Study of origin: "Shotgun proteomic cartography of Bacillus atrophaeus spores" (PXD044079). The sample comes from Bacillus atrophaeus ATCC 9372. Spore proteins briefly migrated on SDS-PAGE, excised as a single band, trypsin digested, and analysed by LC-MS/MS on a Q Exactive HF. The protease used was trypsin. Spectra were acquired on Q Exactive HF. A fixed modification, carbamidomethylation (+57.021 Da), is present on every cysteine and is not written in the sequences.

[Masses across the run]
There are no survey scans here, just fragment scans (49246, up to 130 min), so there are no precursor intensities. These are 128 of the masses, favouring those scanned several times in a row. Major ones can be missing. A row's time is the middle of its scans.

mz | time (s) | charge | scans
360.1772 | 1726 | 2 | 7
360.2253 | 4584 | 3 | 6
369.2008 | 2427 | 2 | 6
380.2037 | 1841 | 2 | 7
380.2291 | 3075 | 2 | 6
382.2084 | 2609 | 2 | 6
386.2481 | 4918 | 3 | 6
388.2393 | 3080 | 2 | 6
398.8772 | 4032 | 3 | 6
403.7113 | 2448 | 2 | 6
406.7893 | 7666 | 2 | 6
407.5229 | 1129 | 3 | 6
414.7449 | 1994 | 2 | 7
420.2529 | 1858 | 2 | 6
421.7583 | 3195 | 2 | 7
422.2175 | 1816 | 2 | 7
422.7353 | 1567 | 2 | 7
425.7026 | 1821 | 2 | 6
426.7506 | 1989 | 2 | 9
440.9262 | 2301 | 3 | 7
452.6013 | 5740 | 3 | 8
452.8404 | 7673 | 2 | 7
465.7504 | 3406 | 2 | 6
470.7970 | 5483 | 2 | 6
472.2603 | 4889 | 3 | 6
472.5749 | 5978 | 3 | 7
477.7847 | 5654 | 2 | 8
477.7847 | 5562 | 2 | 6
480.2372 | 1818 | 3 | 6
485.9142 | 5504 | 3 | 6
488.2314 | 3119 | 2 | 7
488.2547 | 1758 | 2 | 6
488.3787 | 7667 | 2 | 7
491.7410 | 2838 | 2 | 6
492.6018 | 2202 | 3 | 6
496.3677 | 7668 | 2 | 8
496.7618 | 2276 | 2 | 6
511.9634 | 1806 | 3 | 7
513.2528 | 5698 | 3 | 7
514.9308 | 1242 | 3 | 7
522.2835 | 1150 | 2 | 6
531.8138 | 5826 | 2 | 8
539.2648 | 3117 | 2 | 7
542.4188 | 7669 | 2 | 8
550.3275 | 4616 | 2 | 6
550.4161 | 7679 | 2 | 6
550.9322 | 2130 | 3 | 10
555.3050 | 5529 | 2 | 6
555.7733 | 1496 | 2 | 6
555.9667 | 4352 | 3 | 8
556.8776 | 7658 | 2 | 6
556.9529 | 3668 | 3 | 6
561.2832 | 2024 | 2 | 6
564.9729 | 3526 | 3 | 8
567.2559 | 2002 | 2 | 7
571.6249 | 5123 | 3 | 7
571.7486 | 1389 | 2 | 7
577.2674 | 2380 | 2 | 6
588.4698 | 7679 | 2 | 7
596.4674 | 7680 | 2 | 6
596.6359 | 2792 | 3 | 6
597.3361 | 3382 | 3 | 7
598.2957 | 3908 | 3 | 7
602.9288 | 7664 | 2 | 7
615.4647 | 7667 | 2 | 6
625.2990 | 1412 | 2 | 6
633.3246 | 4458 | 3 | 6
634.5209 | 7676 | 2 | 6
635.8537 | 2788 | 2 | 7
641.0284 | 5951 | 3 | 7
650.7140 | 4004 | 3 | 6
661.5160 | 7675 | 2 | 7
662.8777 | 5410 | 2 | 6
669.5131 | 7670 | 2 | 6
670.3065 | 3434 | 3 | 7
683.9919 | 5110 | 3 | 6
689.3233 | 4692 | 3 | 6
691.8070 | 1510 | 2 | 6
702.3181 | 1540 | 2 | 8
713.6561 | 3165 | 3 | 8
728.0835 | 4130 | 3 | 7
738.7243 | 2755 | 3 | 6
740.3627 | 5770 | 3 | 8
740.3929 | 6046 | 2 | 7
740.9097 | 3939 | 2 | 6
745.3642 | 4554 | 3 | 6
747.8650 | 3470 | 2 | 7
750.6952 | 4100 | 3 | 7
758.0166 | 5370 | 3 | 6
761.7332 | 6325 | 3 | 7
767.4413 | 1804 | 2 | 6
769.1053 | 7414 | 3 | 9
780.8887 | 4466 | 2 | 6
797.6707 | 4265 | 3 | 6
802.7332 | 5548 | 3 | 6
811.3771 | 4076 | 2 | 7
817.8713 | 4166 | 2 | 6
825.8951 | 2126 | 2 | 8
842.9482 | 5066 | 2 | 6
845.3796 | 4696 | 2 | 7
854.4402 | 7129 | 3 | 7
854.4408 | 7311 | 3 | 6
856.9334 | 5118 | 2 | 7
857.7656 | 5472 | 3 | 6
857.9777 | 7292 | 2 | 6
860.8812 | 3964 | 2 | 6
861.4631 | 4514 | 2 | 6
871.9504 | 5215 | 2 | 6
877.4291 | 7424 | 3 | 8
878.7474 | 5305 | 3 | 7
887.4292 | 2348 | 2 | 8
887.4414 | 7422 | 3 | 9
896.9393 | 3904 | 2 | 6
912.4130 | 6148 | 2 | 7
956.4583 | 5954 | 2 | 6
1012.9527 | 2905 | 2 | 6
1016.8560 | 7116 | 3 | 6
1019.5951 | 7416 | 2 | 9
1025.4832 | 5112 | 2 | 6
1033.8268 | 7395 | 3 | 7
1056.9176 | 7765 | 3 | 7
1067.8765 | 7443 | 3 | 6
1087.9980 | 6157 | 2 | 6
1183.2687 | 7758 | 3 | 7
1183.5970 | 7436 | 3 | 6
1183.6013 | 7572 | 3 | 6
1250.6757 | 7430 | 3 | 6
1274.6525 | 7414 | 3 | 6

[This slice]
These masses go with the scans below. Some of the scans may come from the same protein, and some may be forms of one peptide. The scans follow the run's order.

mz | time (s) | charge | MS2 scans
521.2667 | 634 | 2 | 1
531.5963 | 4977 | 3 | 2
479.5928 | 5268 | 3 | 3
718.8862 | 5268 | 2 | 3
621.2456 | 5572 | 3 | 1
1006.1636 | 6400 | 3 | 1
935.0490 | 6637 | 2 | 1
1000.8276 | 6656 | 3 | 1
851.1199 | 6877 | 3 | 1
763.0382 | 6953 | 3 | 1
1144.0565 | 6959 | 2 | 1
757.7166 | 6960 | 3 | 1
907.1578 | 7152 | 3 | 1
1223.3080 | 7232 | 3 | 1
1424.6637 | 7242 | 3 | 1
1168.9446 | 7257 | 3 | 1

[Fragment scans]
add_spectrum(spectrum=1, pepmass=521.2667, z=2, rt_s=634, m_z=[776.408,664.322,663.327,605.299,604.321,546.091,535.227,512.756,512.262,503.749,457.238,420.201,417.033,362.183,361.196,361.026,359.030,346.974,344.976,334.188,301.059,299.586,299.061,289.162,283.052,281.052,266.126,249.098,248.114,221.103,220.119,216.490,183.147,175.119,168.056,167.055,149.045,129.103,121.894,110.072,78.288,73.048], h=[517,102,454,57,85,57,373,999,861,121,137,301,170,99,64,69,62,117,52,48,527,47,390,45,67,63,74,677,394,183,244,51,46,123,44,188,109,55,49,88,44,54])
Identified fragments:
110.072: H immonium
175.119: y1
248.114: b2-H2O
249.098: b2-NH3
266.126: b2
289.162: y2
361.196: b3-H2O
362.183: b3-NH3
420.201: y3
457.238: y7++
512.262: precursor-H2O++
512.756: precursor-NH3++
535.227: y4
604.321: b5-H2O
605.299: b5-NH3
663.327: y5
776.408: y6
Proposed peptide: QHLKDMNR (very strong, 99%)
From: Stage V sporulation protein AD (BATR1942_09985, A0ABM5LYG5)

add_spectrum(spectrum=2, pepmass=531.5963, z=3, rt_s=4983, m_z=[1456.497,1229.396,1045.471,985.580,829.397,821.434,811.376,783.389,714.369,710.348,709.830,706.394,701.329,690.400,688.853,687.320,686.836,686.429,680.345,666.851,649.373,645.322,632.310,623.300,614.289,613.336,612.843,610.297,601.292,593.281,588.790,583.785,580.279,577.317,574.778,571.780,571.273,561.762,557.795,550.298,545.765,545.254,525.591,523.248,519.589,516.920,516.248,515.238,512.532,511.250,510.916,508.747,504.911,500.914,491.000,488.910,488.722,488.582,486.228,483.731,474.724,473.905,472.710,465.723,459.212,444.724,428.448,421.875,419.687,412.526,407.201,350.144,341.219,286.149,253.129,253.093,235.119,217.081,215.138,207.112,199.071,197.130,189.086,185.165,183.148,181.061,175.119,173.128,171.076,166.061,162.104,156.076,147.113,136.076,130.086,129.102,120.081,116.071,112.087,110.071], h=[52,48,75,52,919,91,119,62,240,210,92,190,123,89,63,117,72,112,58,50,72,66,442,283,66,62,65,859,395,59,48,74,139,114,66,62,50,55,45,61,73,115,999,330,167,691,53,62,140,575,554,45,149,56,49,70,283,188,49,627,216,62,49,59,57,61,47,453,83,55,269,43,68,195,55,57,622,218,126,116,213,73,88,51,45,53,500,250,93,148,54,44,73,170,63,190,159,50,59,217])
Identified fragments: none made
Proposed peptide: not identified

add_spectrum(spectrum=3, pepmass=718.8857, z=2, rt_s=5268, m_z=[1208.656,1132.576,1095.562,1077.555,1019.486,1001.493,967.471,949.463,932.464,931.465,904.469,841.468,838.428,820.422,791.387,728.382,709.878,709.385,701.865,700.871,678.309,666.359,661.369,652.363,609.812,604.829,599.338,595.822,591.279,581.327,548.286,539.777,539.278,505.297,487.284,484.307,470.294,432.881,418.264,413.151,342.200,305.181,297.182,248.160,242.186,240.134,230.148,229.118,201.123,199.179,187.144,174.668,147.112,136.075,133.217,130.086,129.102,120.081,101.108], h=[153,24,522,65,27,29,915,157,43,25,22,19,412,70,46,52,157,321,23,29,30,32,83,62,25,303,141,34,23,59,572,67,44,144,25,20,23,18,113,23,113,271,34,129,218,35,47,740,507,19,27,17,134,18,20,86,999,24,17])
Identified fragments:
101.108: K immonium
120.081: F immonium
129.102: y1-H2O
130.086: y1-NH3
147.112: y1
201.123: a2
229.118: b2
230.148: y2-H2O
242.186: int. LK
248.160: y2
305.181: y3
342.200: b3
418.264: y4
470.294: b4
487.284: y5-H2O
505.297: y5
539.278: y10-H2O++
539.777: y10-NH3++
548.286: y10++
581.327: b5-H2O
595.822: y11-H2O++
599.338: b5
604.829: y11++
652.363: y6
661.369: y12++
709.385: y7
709.878: precursor-H2O++
728.382: b6
820.422: y8-H2O
838.428: y8
904.469: a8
932.464: b8
949.463: y9-H2O
967.471: y9
1001.493: b9-H2O
1077.555: y10-H2O
1095.562: y10
1132.576: b10
1208.656: y11
Proposed peptide: DLLKEEGFSLGTK (very strong, 99%)
From: Stage V sporulation protein AD (BATR1942_09985, A0ABM5LYG5)

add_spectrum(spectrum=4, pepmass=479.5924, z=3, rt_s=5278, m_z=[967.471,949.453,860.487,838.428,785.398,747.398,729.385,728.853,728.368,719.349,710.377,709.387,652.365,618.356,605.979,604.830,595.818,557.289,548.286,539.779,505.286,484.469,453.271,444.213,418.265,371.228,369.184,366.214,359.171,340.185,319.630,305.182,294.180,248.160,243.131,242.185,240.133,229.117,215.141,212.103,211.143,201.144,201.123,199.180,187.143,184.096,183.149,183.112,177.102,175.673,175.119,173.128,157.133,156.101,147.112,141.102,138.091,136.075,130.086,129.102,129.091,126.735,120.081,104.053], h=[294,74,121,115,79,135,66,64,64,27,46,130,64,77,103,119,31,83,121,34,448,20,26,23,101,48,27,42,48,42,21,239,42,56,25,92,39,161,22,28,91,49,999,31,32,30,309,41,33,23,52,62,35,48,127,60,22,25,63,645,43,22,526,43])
The same neutral mass as scan 3, at another charge and at about the same time. Recurring here: that scan's y3, y4, y6, y7, y8, y9, y10++ and y11++.
Identified fragments:
120.081: F immonium
129.102: y1-H2O
130.086: y1-NH3
147.112: y1
201.123: a2
229.117: b2
242.185: int. LK
248.160: y2
305.182: y3
371.228: int. LKE
418.265: y4
453.271: b4-NH3
548.286: y10++
595.818: y11-H2O++
604.830: y11++
652.365: y6
709.387: y7
710.377: b6-H2O
785.398: b7
838.428: y8
949.453: y9-H2O
967.471: y9
Proposed peptide: DLLKEEGFSLGTK (very strong, 99%)
From: Stage V sporulation protein AD (BATR1942_09985, A0ABM5LYG5)

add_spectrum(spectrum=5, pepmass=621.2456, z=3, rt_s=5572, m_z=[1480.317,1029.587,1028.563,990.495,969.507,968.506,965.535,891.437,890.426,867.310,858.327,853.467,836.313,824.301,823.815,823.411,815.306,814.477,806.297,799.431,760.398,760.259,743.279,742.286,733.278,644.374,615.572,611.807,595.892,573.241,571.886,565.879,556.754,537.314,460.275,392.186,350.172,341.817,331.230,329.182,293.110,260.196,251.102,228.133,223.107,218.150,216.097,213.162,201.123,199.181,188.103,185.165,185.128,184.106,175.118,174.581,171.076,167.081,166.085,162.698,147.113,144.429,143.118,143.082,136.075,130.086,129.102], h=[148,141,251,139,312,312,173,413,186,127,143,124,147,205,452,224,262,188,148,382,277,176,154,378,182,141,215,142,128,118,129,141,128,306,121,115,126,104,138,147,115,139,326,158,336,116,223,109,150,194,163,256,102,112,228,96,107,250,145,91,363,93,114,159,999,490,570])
Identified fragments: none made
Proposed peptide: no peptide assigned

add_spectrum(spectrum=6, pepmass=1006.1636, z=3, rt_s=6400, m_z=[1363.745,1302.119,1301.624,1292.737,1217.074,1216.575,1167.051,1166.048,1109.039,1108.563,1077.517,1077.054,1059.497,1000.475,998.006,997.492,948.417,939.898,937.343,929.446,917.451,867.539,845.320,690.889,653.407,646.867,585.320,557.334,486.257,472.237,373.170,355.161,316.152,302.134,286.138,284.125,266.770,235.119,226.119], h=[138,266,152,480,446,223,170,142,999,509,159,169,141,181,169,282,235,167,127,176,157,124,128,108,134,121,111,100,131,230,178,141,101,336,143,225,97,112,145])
Identified fragments:
284.125: b3-H2O
286.138: int. DLG
302.134: b3
373.170: int. SDLG
472.237: b5
585.320: b6
646.867: y12++
653.407: y5
867.539: y7
1000.475: precursor-NH3+++
1166.048: y22++
1216.575: y23++
1217.074: y23++ isotope
1292.737: y12
1301.624: y25++
1302.119: b26-NH3++
1363.745: y13
Proposed peptide: VSDLGITDPFDM[Oxidation]GSAMAPAAADTIKQHLK (weak, 55%); alternatively VSDLGITDPFDMGSAM[Oxidation]APAAADTIKQHLK (very weak, 35%)
The site of the modification is ambiguous.
From: Stage V sporulation protein AD (BATR1942_09985, A0ABM5LYG5)

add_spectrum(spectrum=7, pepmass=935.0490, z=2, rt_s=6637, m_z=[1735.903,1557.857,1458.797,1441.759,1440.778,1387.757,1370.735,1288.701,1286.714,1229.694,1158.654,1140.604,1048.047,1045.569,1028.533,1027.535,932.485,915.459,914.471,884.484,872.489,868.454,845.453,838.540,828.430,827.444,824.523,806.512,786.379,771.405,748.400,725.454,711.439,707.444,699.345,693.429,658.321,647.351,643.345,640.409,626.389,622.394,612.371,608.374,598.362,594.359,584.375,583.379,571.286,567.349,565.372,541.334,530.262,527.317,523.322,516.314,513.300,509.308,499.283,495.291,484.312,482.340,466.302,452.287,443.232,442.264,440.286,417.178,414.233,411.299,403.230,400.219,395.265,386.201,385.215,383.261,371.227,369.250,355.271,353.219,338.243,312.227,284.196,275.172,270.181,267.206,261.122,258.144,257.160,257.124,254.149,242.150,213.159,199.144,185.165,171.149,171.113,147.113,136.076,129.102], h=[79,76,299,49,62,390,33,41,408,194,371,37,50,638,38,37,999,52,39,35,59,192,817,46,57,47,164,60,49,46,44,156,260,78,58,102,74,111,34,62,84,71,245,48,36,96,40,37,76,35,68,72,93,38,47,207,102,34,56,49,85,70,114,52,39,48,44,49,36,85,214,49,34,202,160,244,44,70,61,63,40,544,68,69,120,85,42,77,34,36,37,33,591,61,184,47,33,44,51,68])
Identified fragments:
129.102: y1-H2O
147.113: y1
171.113: int. VA
171.149: int. VV-CO
185.165: a2
199.144: int. VV
213.159: b2
242.150: int. IQ
257.124: int. QQ
257.160: y2-H2O
258.144: y2-NH3
270.181: int. VVA
275.172: y2
312.227: b3
371.227: int. VVAT
386.201: y3-NH3
403.230: y3
411.299: b4
417.178: int. SPTM
443.232: int. PTMI
499.283: y4-NH3
516.314: y4
565.372: b6-H2O
571.286: int. PTMIQ
583.379: b6
622.394: b7-H2O
647.351: y5
693.429: b8-H2O
699.345: int. PTMIQQ
711.439: b8
748.400: y6
806.512: b9-H2O
824.523: b9
827.444: y7-H2O
828.430: y7-NH3
845.453: y7
914.471: y8-H2O
915.459: y8-NH3
932.485: y8
1045.569: y9
1158.654: y10
1229.694: y11
1286.714: y12
1370.735: y13-NH3
1387.757: y13
1440.778: y14-H2O
1441.759: y14-NH3
1458.797: y14
1557.857: y15
Proposed peptide: VLVVATGALLSPTMIQQK (very strong, 99%)
From: Stage V sporulation protein AD (BATR1942_09985, A0ABM5LYG5)

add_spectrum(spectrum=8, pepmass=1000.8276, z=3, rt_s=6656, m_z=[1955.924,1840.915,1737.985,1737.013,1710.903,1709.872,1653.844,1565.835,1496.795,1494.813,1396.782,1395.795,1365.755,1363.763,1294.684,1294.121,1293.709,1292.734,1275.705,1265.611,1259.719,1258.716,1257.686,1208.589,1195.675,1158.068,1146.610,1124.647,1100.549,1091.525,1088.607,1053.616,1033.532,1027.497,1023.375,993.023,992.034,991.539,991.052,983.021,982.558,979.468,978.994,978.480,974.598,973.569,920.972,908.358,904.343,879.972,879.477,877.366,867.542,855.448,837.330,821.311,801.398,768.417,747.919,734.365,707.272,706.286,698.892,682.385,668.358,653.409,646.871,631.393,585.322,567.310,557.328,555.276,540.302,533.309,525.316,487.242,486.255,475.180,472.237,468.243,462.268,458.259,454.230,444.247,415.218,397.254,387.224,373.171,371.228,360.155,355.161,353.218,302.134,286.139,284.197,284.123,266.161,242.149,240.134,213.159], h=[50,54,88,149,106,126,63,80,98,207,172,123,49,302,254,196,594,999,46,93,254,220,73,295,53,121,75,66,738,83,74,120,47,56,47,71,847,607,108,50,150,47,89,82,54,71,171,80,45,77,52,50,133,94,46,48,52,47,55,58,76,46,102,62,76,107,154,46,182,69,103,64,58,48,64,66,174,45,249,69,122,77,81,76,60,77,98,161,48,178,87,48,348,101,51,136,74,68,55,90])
Identified fragments:
240.134: int. APA
284.123: b3-H2O
284.197: int. LGI
286.139: int. DLG
302.134: b3
360.155: int. DPF
373.171: int. SDLG
387.224: a4
397.254: y3
415.218: b4
444.247: a5
454.230: b5-H2O
458.259: int. DTIK
472.237: b5
475.180: int. DPFD
525.316: y4
557.328: a6
567.310: b6-H2O
585.322: b6
646.871: y12++
653.409: y5
668.358: b7-H2O
682.385: y13++
747.919: y14++
801.398: b8
855.448: y17++
867.542: y7
920.972: y18++
978.480: y19++
982.558: y8
1027.497: b10-H2O
1053.616: y9
1091.525: y21-H2O++
1100.549: y21++
1124.647: y10
1158.068: y22++
1195.675: y11
1208.589: y23++
1275.705: y12-NH3
1292.734: y12
1294.121: b26-NH3++
1363.763: y13
1494.813: y14
1565.835: y15
1709.872: y17
1840.915: y18
Proposed peptide: VSDLGITDPFDMGSAMAPAAADTIKQHLK (very strong, 99%)
From: Stage V sporulation protein AD (BATR1942_09985, A0ABM5LYG5)

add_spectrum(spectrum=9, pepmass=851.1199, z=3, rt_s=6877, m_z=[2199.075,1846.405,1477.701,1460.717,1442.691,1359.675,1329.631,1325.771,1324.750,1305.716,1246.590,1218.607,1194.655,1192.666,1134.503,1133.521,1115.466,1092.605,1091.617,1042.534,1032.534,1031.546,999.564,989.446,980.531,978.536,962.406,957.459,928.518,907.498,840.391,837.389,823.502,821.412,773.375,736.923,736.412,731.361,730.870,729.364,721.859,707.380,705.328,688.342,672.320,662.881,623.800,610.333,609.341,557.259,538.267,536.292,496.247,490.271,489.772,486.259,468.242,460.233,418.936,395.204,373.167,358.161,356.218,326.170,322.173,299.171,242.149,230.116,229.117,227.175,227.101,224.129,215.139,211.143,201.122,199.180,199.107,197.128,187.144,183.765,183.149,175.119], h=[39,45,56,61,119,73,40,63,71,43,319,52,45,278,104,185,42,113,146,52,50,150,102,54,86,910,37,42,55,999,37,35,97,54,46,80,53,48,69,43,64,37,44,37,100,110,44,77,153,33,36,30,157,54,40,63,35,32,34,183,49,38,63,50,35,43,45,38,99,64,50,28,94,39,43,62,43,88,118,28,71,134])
Identified fragments: none made
Proposed peptide: not identified

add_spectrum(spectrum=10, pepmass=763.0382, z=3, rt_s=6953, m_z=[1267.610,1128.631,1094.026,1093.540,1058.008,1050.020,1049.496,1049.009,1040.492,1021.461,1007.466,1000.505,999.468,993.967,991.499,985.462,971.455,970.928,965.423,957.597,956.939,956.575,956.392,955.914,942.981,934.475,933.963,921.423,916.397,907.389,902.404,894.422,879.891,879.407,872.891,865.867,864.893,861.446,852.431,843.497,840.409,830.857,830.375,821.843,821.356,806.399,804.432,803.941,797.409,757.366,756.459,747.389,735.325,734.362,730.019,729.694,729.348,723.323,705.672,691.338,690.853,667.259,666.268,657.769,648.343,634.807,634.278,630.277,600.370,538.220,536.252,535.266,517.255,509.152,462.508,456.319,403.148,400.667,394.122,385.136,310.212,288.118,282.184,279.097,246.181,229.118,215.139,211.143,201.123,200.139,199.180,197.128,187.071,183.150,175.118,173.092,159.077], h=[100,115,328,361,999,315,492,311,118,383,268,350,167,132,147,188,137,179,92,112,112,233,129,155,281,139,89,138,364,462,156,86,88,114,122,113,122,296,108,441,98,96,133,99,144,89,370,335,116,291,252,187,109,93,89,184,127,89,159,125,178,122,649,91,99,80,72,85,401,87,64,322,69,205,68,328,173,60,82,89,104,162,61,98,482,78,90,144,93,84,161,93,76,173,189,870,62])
Identified fragments:
159.077: int. TG
173.092: b2
183.150: int. PI-CO
187.071: int. AD
197.128: int. LT-H2O
201.123: int. LS
211.143: int. PI
215.139: int. LT
229.118: int. DL
246.181: y2
279.097: int. DY
288.118: b3
310.212: int. PIV
385.136: b4-H2O
394.122: int. DDY
403.148: b4
456.319: y4
509.152: int. DDYD
600.370: y6
690.853: y14++
705.672: y20+++
747.389: y15++
756.459: y8
757.366: precursor-NH3+++
803.941: y16++
843.497: y9
852.431: y17-H2O++
861.446: y17++
879.407: a8
907.389: b8
933.963: y18-H2O++
934.475: y18-NH3++
942.981: y18++
956.575: y10
991.499: y19-H2O++
1000.505: y19++
1049.009: y20-H2O++
1049.496: y20-NH3++
1058.008: y20++
1093.540: y21++
1267.610: y13
Proposed peptide: TADDYDLILTGDLSGVGSPIVK and a calcium ion in place of two protons (+37.947 Da), position not fixed by the fragments (strong, 90%)
From: Stage V sporulation protein AD (BATR1942_09985, A0ABM5LYG5)

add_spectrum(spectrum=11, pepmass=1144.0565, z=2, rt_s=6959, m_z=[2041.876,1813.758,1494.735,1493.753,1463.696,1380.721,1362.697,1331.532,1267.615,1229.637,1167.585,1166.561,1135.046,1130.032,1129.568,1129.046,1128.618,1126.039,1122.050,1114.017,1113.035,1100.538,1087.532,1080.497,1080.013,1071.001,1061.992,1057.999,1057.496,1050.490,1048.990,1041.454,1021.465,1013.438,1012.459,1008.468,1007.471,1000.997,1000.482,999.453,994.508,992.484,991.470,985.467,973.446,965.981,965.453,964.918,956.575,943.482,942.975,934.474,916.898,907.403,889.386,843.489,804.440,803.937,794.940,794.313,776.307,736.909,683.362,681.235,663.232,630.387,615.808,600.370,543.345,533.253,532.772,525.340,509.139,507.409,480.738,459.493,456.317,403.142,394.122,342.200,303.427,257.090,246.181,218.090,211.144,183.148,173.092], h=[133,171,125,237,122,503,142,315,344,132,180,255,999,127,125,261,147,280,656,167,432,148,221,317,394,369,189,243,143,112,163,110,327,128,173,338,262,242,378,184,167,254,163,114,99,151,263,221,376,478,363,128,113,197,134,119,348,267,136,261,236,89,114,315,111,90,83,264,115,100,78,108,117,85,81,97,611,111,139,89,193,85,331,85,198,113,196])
Same neutral mass as scan 10, in a different charge state and at about the same time. The peaks in common include scan 10's y4, y6, y9, y10, y13, y16++, y18++ and y20++.
Identified fragments:
173.092: b2
183.148: int. PI-CO
211.144: int. PI
246.181: y2
342.200: int. DLI
394.122: int. DDY
403.142: b4
456.317: y4
525.340: y5-H2O
543.345: y5
600.370: y6
663.232: b6-H2O
681.235: b6
776.307: b7-H2O
794.313: b7
794.940: y16-H2O++
803.937: y16++
804.440: y16++ isotope
843.489: y9
889.386: b8-H2O
907.403: b8
934.474: y18-NH3++
942.975: y18++
943.482: y18++ isotope
956.575: y10
1000.482: y19++
1048.990: y20-H2O++
1057.999: y20++
1135.046: precursor-H2O++
1166.561: y12
1267.615: y13
1331.532: b12
1362.697: y14-H2O
1380.721: y14
1813.758: b18-H2O
Proposed peptide: TADDYDLILTGDLSGVGSPIVK and a calcium ion in place of two protons (+37.947 Da), position not fixed by the fragments (strong, 90%)
From: Stage V sporulation protein AD (BATR1942_09985, A0ABM5LYG5)

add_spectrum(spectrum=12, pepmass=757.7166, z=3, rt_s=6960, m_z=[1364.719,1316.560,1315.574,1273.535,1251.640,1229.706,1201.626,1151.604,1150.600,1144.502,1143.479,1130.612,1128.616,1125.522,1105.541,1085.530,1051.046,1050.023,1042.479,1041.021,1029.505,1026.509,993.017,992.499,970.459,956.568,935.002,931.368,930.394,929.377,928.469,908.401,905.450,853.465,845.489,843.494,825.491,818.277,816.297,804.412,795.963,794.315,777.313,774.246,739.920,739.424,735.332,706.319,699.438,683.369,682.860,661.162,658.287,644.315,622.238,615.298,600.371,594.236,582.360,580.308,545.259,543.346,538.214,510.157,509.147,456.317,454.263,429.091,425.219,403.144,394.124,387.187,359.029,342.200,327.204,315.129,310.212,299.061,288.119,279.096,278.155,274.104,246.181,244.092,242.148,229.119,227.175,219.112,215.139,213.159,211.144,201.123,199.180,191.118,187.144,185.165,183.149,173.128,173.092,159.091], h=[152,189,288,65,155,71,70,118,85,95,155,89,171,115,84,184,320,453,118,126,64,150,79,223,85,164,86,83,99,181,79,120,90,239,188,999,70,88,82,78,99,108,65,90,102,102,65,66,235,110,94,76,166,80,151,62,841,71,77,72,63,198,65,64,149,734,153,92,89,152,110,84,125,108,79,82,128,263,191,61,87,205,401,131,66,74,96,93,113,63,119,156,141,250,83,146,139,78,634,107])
Compared with scan 10, the neutral mass is about 15.96 Da lighter. The peaks in common include that scan's b2, b3, b4, y2, y4, y6, y9 and y10. Shifted by that mass, divided by the ion's charge: that scan's y13 to 1251.640, y14++ to 682.860, y15++ to 739.424, y16++ to 795.963, y17++ to 853.465.
Identified fragments:
173.092: b2
173.128: int. LS-CO
183.149: int. PI-CO
185.165: int. IV-CO
187.144: int. LT-CO
199.180: int. LI-CO
201.123: int. LS
211.144: int. PI
213.159: int. IV
215.139: int. LT
227.175: int. LI
229.119: int. DL
246.181: y2
279.096: int. DY
288.119: b3
310.212: int. PIV
342.200: int. DLI
394.124: int. DDY
403.144: b4
456.317: y4
509.147: int. DDYD
543.346: y5
582.360: y6-H2O
600.371: y6
682.860: y14++
699.438: y7
739.424: y15++
739.920: y15++ isotope
794.315: b7
795.963: y16++
825.491: y9-H2O
843.494: y9
853.465: y17++
935.002: y18++
956.568: y10
992.499: y19++
1041.021: y20-H2O++
1050.023: y20++
1085.530: y21++
1150.600: y12
1151.604: y12 isotope
1251.640: y13
1315.574: b12
1364.719: y14
Proposed peptide: TADDYDLILTGDLSGVGSPIVK and a sodium ion in place of a proton (+21.982 Da), position not fixed by the fragments (strong, 90%)
From: Stage V sporulation protein AD (BATR1942_09985, A0ABM5LYG5)

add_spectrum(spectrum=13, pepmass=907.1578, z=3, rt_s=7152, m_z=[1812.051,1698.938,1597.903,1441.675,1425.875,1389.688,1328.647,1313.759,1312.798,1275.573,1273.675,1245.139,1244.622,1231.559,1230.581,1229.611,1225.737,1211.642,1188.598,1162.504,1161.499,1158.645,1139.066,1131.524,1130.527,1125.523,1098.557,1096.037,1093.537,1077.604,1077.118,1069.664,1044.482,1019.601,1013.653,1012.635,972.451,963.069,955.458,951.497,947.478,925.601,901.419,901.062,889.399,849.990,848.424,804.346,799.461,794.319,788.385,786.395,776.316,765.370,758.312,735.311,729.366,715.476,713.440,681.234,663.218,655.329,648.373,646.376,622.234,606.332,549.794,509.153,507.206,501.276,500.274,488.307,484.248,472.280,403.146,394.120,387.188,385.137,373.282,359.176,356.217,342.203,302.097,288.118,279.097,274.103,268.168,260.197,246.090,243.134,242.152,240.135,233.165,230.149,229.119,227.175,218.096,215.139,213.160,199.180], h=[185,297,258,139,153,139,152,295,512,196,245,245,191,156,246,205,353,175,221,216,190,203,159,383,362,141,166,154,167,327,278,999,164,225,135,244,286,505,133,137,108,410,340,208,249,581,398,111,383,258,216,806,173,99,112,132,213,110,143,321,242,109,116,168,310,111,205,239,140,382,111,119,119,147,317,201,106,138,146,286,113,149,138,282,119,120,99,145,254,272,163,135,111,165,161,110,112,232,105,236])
Identified fragments:
260.197: y2
274.103: int. TGD
288.118: b3
302.097: int. ADD
342.203: int. DLI
373.282: y3
385.137: b4-H2O
387.188: int. LTGD
403.146: b4
488.307: y4
507.206: int. DYDL
509.153: int. DDYD
648.373: y13-NH3++
663.218: b6-H2O
681.234: b6
713.440: y14++
715.476: y6
776.316: b7-H2O
794.319: b7
799.461: y16++
849.990: y17++
889.399: b8-H2O
925.601: y8
963.069: y19++
1012.635: y9
1019.601: y20++
1069.664: y10
1077.118: y21++
1158.645: y22++
1225.737: y12
1273.675: y24++
1275.573: b12-H2O
1312.798: y13
1425.875: y14
1597.903: y16
1698.938: y17
1812.051: y18
Proposed peptide: TADDYDLILTGDLSGVGSPIVKDLLK selected as M+1 (very strong, 99%)
From: Stage V sporulation protein AD (BATR1942_09985, A0ABM5LYG5)

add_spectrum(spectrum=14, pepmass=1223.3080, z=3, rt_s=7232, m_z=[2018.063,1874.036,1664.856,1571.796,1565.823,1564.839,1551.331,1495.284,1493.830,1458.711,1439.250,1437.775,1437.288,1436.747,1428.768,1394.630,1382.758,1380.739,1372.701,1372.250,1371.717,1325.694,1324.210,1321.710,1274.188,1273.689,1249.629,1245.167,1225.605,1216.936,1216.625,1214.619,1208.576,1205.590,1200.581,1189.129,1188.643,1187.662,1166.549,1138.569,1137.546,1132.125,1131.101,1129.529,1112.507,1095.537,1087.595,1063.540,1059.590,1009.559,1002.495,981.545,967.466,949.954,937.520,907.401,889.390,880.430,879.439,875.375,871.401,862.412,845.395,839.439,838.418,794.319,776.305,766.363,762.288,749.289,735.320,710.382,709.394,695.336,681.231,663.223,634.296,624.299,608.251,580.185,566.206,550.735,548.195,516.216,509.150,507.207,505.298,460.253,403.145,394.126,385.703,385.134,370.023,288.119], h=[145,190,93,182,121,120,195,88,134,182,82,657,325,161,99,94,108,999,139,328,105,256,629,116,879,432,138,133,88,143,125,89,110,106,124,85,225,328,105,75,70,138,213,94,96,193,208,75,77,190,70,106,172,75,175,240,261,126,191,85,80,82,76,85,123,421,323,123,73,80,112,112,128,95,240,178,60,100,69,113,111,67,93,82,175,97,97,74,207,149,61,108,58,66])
Identified fragments:
288.119: b3
385.134: b4-H2O
403.145: b4
505.298: y5
507.207: int. DYDL
509.150: int. DDYD
548.195: b5-H2O
566.206: b5
663.223: b6-H2O
681.231: b6
709.394: y7
710.382: y13-NH3++
776.305: b7-H2O
794.319: b7
838.418: y8
889.390: b8-H2O
907.401: b8
937.520: y17++
967.466: y9
1002.495: b9-H2O
1009.559: y19++
1087.595: y21++
1131.101: y22++
1187.662: y23++
1216.936: precursor-H2O+++
1245.167: y24++
1273.689: y25++
1274.188: y25++ isotope
1321.710: y12
1324.210: y26++
1371.717: y27-H2O++
1372.250: y27-NH3++
1380.739: y27++
1428.768: y28-NH3++
1436.747: y13
1437.288: y28++
1493.830: y29++
1551.331: y30++
1564.839: y14
1874.036: y17
2018.063: y19
Proposed peptide: TADDYDLILTGDLSGVGSPIVKDLLKEEGFSLGTK selected as M+1 (very strong, 99%)
From: Stage V sporulation protein AD (BATR1942_09985, A0ABM5LYG5)

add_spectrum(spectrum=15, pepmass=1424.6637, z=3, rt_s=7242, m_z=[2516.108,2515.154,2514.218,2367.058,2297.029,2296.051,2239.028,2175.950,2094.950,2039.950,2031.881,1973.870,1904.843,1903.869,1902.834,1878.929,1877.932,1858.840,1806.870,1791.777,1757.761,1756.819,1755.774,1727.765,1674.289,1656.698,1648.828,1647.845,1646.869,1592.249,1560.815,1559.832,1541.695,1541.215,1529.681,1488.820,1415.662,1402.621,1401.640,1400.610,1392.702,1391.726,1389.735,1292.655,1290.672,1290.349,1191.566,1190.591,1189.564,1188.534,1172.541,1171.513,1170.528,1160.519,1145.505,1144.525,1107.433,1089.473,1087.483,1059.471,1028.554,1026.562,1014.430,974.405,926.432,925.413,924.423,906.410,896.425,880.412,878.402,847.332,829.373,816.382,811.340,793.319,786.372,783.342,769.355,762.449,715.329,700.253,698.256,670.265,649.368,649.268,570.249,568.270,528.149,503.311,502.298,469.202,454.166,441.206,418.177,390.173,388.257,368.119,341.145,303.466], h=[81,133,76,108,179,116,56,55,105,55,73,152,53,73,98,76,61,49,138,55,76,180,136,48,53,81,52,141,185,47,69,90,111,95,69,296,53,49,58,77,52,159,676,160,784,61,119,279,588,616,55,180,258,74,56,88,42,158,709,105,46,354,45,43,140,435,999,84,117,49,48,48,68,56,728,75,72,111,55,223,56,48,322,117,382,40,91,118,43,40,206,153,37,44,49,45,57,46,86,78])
Identified fragments:
341.145: int. PDQ
368.119: b3
388.257: y3
390.173: int. FNQ
418.177: int. CSAV
469.202: int. PDQQ
502.298: y4
528.149: b4
568.270: int. PDQQV
649.368: y5
698.256: b6
762.449: y6
783.342: a7
793.319: b7-H2O
811.340: b7
878.402: b15++
896.425: a8
906.410: b8-H2O
924.423: b8
1026.562: y8
1087.483: b9
1170.528: b10-H2O
1188.534: b10
1290.672: y10
1389.735: y11
1400.610: b12
1488.820: y12
1541.215: y28++
1559.832: y13
1646.869: y14
1755.774: b15
1877.932: y16
1878.929: y16 isotope
1902.834: b16
1973.870: b17
2239.028: y20
2296.051: y21
Proposed peptide: HDDCGLLIYTPDQQVFAGGSGCACSAVVTYTYIFNQLK selected as M+3 (very strong, 98%)
From: Stage V sporulation protein AD (BATR1942_09985, A0ABM5LYG5)

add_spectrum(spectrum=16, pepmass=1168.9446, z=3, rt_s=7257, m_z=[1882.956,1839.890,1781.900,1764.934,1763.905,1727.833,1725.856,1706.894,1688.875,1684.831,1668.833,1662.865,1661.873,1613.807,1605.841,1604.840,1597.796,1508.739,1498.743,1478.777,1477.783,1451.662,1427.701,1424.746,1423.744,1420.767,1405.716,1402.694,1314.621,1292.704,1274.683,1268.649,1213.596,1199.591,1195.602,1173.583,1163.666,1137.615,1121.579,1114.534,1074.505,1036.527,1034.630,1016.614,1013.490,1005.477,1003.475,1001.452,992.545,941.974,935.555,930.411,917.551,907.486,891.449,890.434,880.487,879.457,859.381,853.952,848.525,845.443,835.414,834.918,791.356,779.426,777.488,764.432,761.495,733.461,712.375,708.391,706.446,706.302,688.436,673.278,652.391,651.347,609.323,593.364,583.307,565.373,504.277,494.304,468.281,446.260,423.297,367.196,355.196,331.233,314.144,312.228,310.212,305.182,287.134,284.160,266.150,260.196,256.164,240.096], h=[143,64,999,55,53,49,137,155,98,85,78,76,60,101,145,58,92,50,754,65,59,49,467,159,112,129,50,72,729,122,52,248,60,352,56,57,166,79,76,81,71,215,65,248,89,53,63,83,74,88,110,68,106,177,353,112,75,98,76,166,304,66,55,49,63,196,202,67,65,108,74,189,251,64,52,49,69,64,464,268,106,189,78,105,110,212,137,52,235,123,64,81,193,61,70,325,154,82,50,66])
Identified fragments: none made
Proposed peptide: unidentified

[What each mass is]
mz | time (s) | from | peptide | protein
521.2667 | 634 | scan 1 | QHLKDMNR | Stage V sporulation protein AD (A0ABM5LYG5)
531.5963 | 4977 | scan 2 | unassigned | -
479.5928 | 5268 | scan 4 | DLLKEEGFSLGTK | Stage V sporulation protein AD (A0ABM5LYG5)
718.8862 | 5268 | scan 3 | DLLKEEGFSLGTK | Stage V sporulation protein AD (A0ABM5LYG5)
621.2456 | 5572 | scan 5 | unassigned | -
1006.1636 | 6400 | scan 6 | VSDLGITDPFDM[Oxidation]GSAMAPAAADTIKQHLK (site uncertain) | Stage V sporulation protein AD (A0ABM5LYG5)
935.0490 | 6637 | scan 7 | VLVVATGALLSPTMIQQK | Stage V sporulation protein AD (A0ABM5LYG5)
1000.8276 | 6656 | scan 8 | VSDLGITDPFDMGSAMAPAAADTIKQHLK | Stage V sporulation protein AD (A0ABM5LYG5)
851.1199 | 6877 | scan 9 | unassigned | -
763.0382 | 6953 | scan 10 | TADDYDLILTGDLSGVGSPIVK, carrying a calcium ion in place of two protons (+37.947 Da) at an undetermined site | Stage V sporulation protein AD (A0ABM5LYG5)
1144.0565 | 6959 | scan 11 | TADDYDLILTGDLSGVGSPIVK and a calcium ion in place of two protons (+37.947 Da), position not fixed by the fragments | Stage V sporulation protein AD (A0ABM5LYG5)
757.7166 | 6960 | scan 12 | TADDYDLILTGDLSGVGSPIVK, carrying a sodium ion in place of a proton (+21.982 Da) at an undetermined site | Stage V sporulation protein AD (A0ABM5LYG5)
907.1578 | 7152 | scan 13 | TADDYDLILTGDLSGVGSPIVKDLLK selected as M+1 | Stage V sporulation protein AD (A0ABM5LYG5)
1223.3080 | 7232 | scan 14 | TADDYDLILTGDLSGVGSPIVKDLLKEEGFSLGTK selected as M+1 | Stage V sporulation protein AD (A0ABM5LYG5)
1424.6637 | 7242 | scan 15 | HDDCGLLIYTPDQQVFAGGSGCACSAVVTYTYIFNQLK selected as M+3 | Stage V sporulation protein AD (A0ABM5LYG5)
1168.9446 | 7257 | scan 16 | unassigned | -

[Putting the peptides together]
- Scans 1, 3, 4, 6, 7, 8, 10, 11, 12, 13, 14 and 15: 8 peptides of Stage V sporulation protein AD (BATR1942_09985, A0ABM5LYG5). These scans cover residues 190-295 and 302-319 of its 338 residues.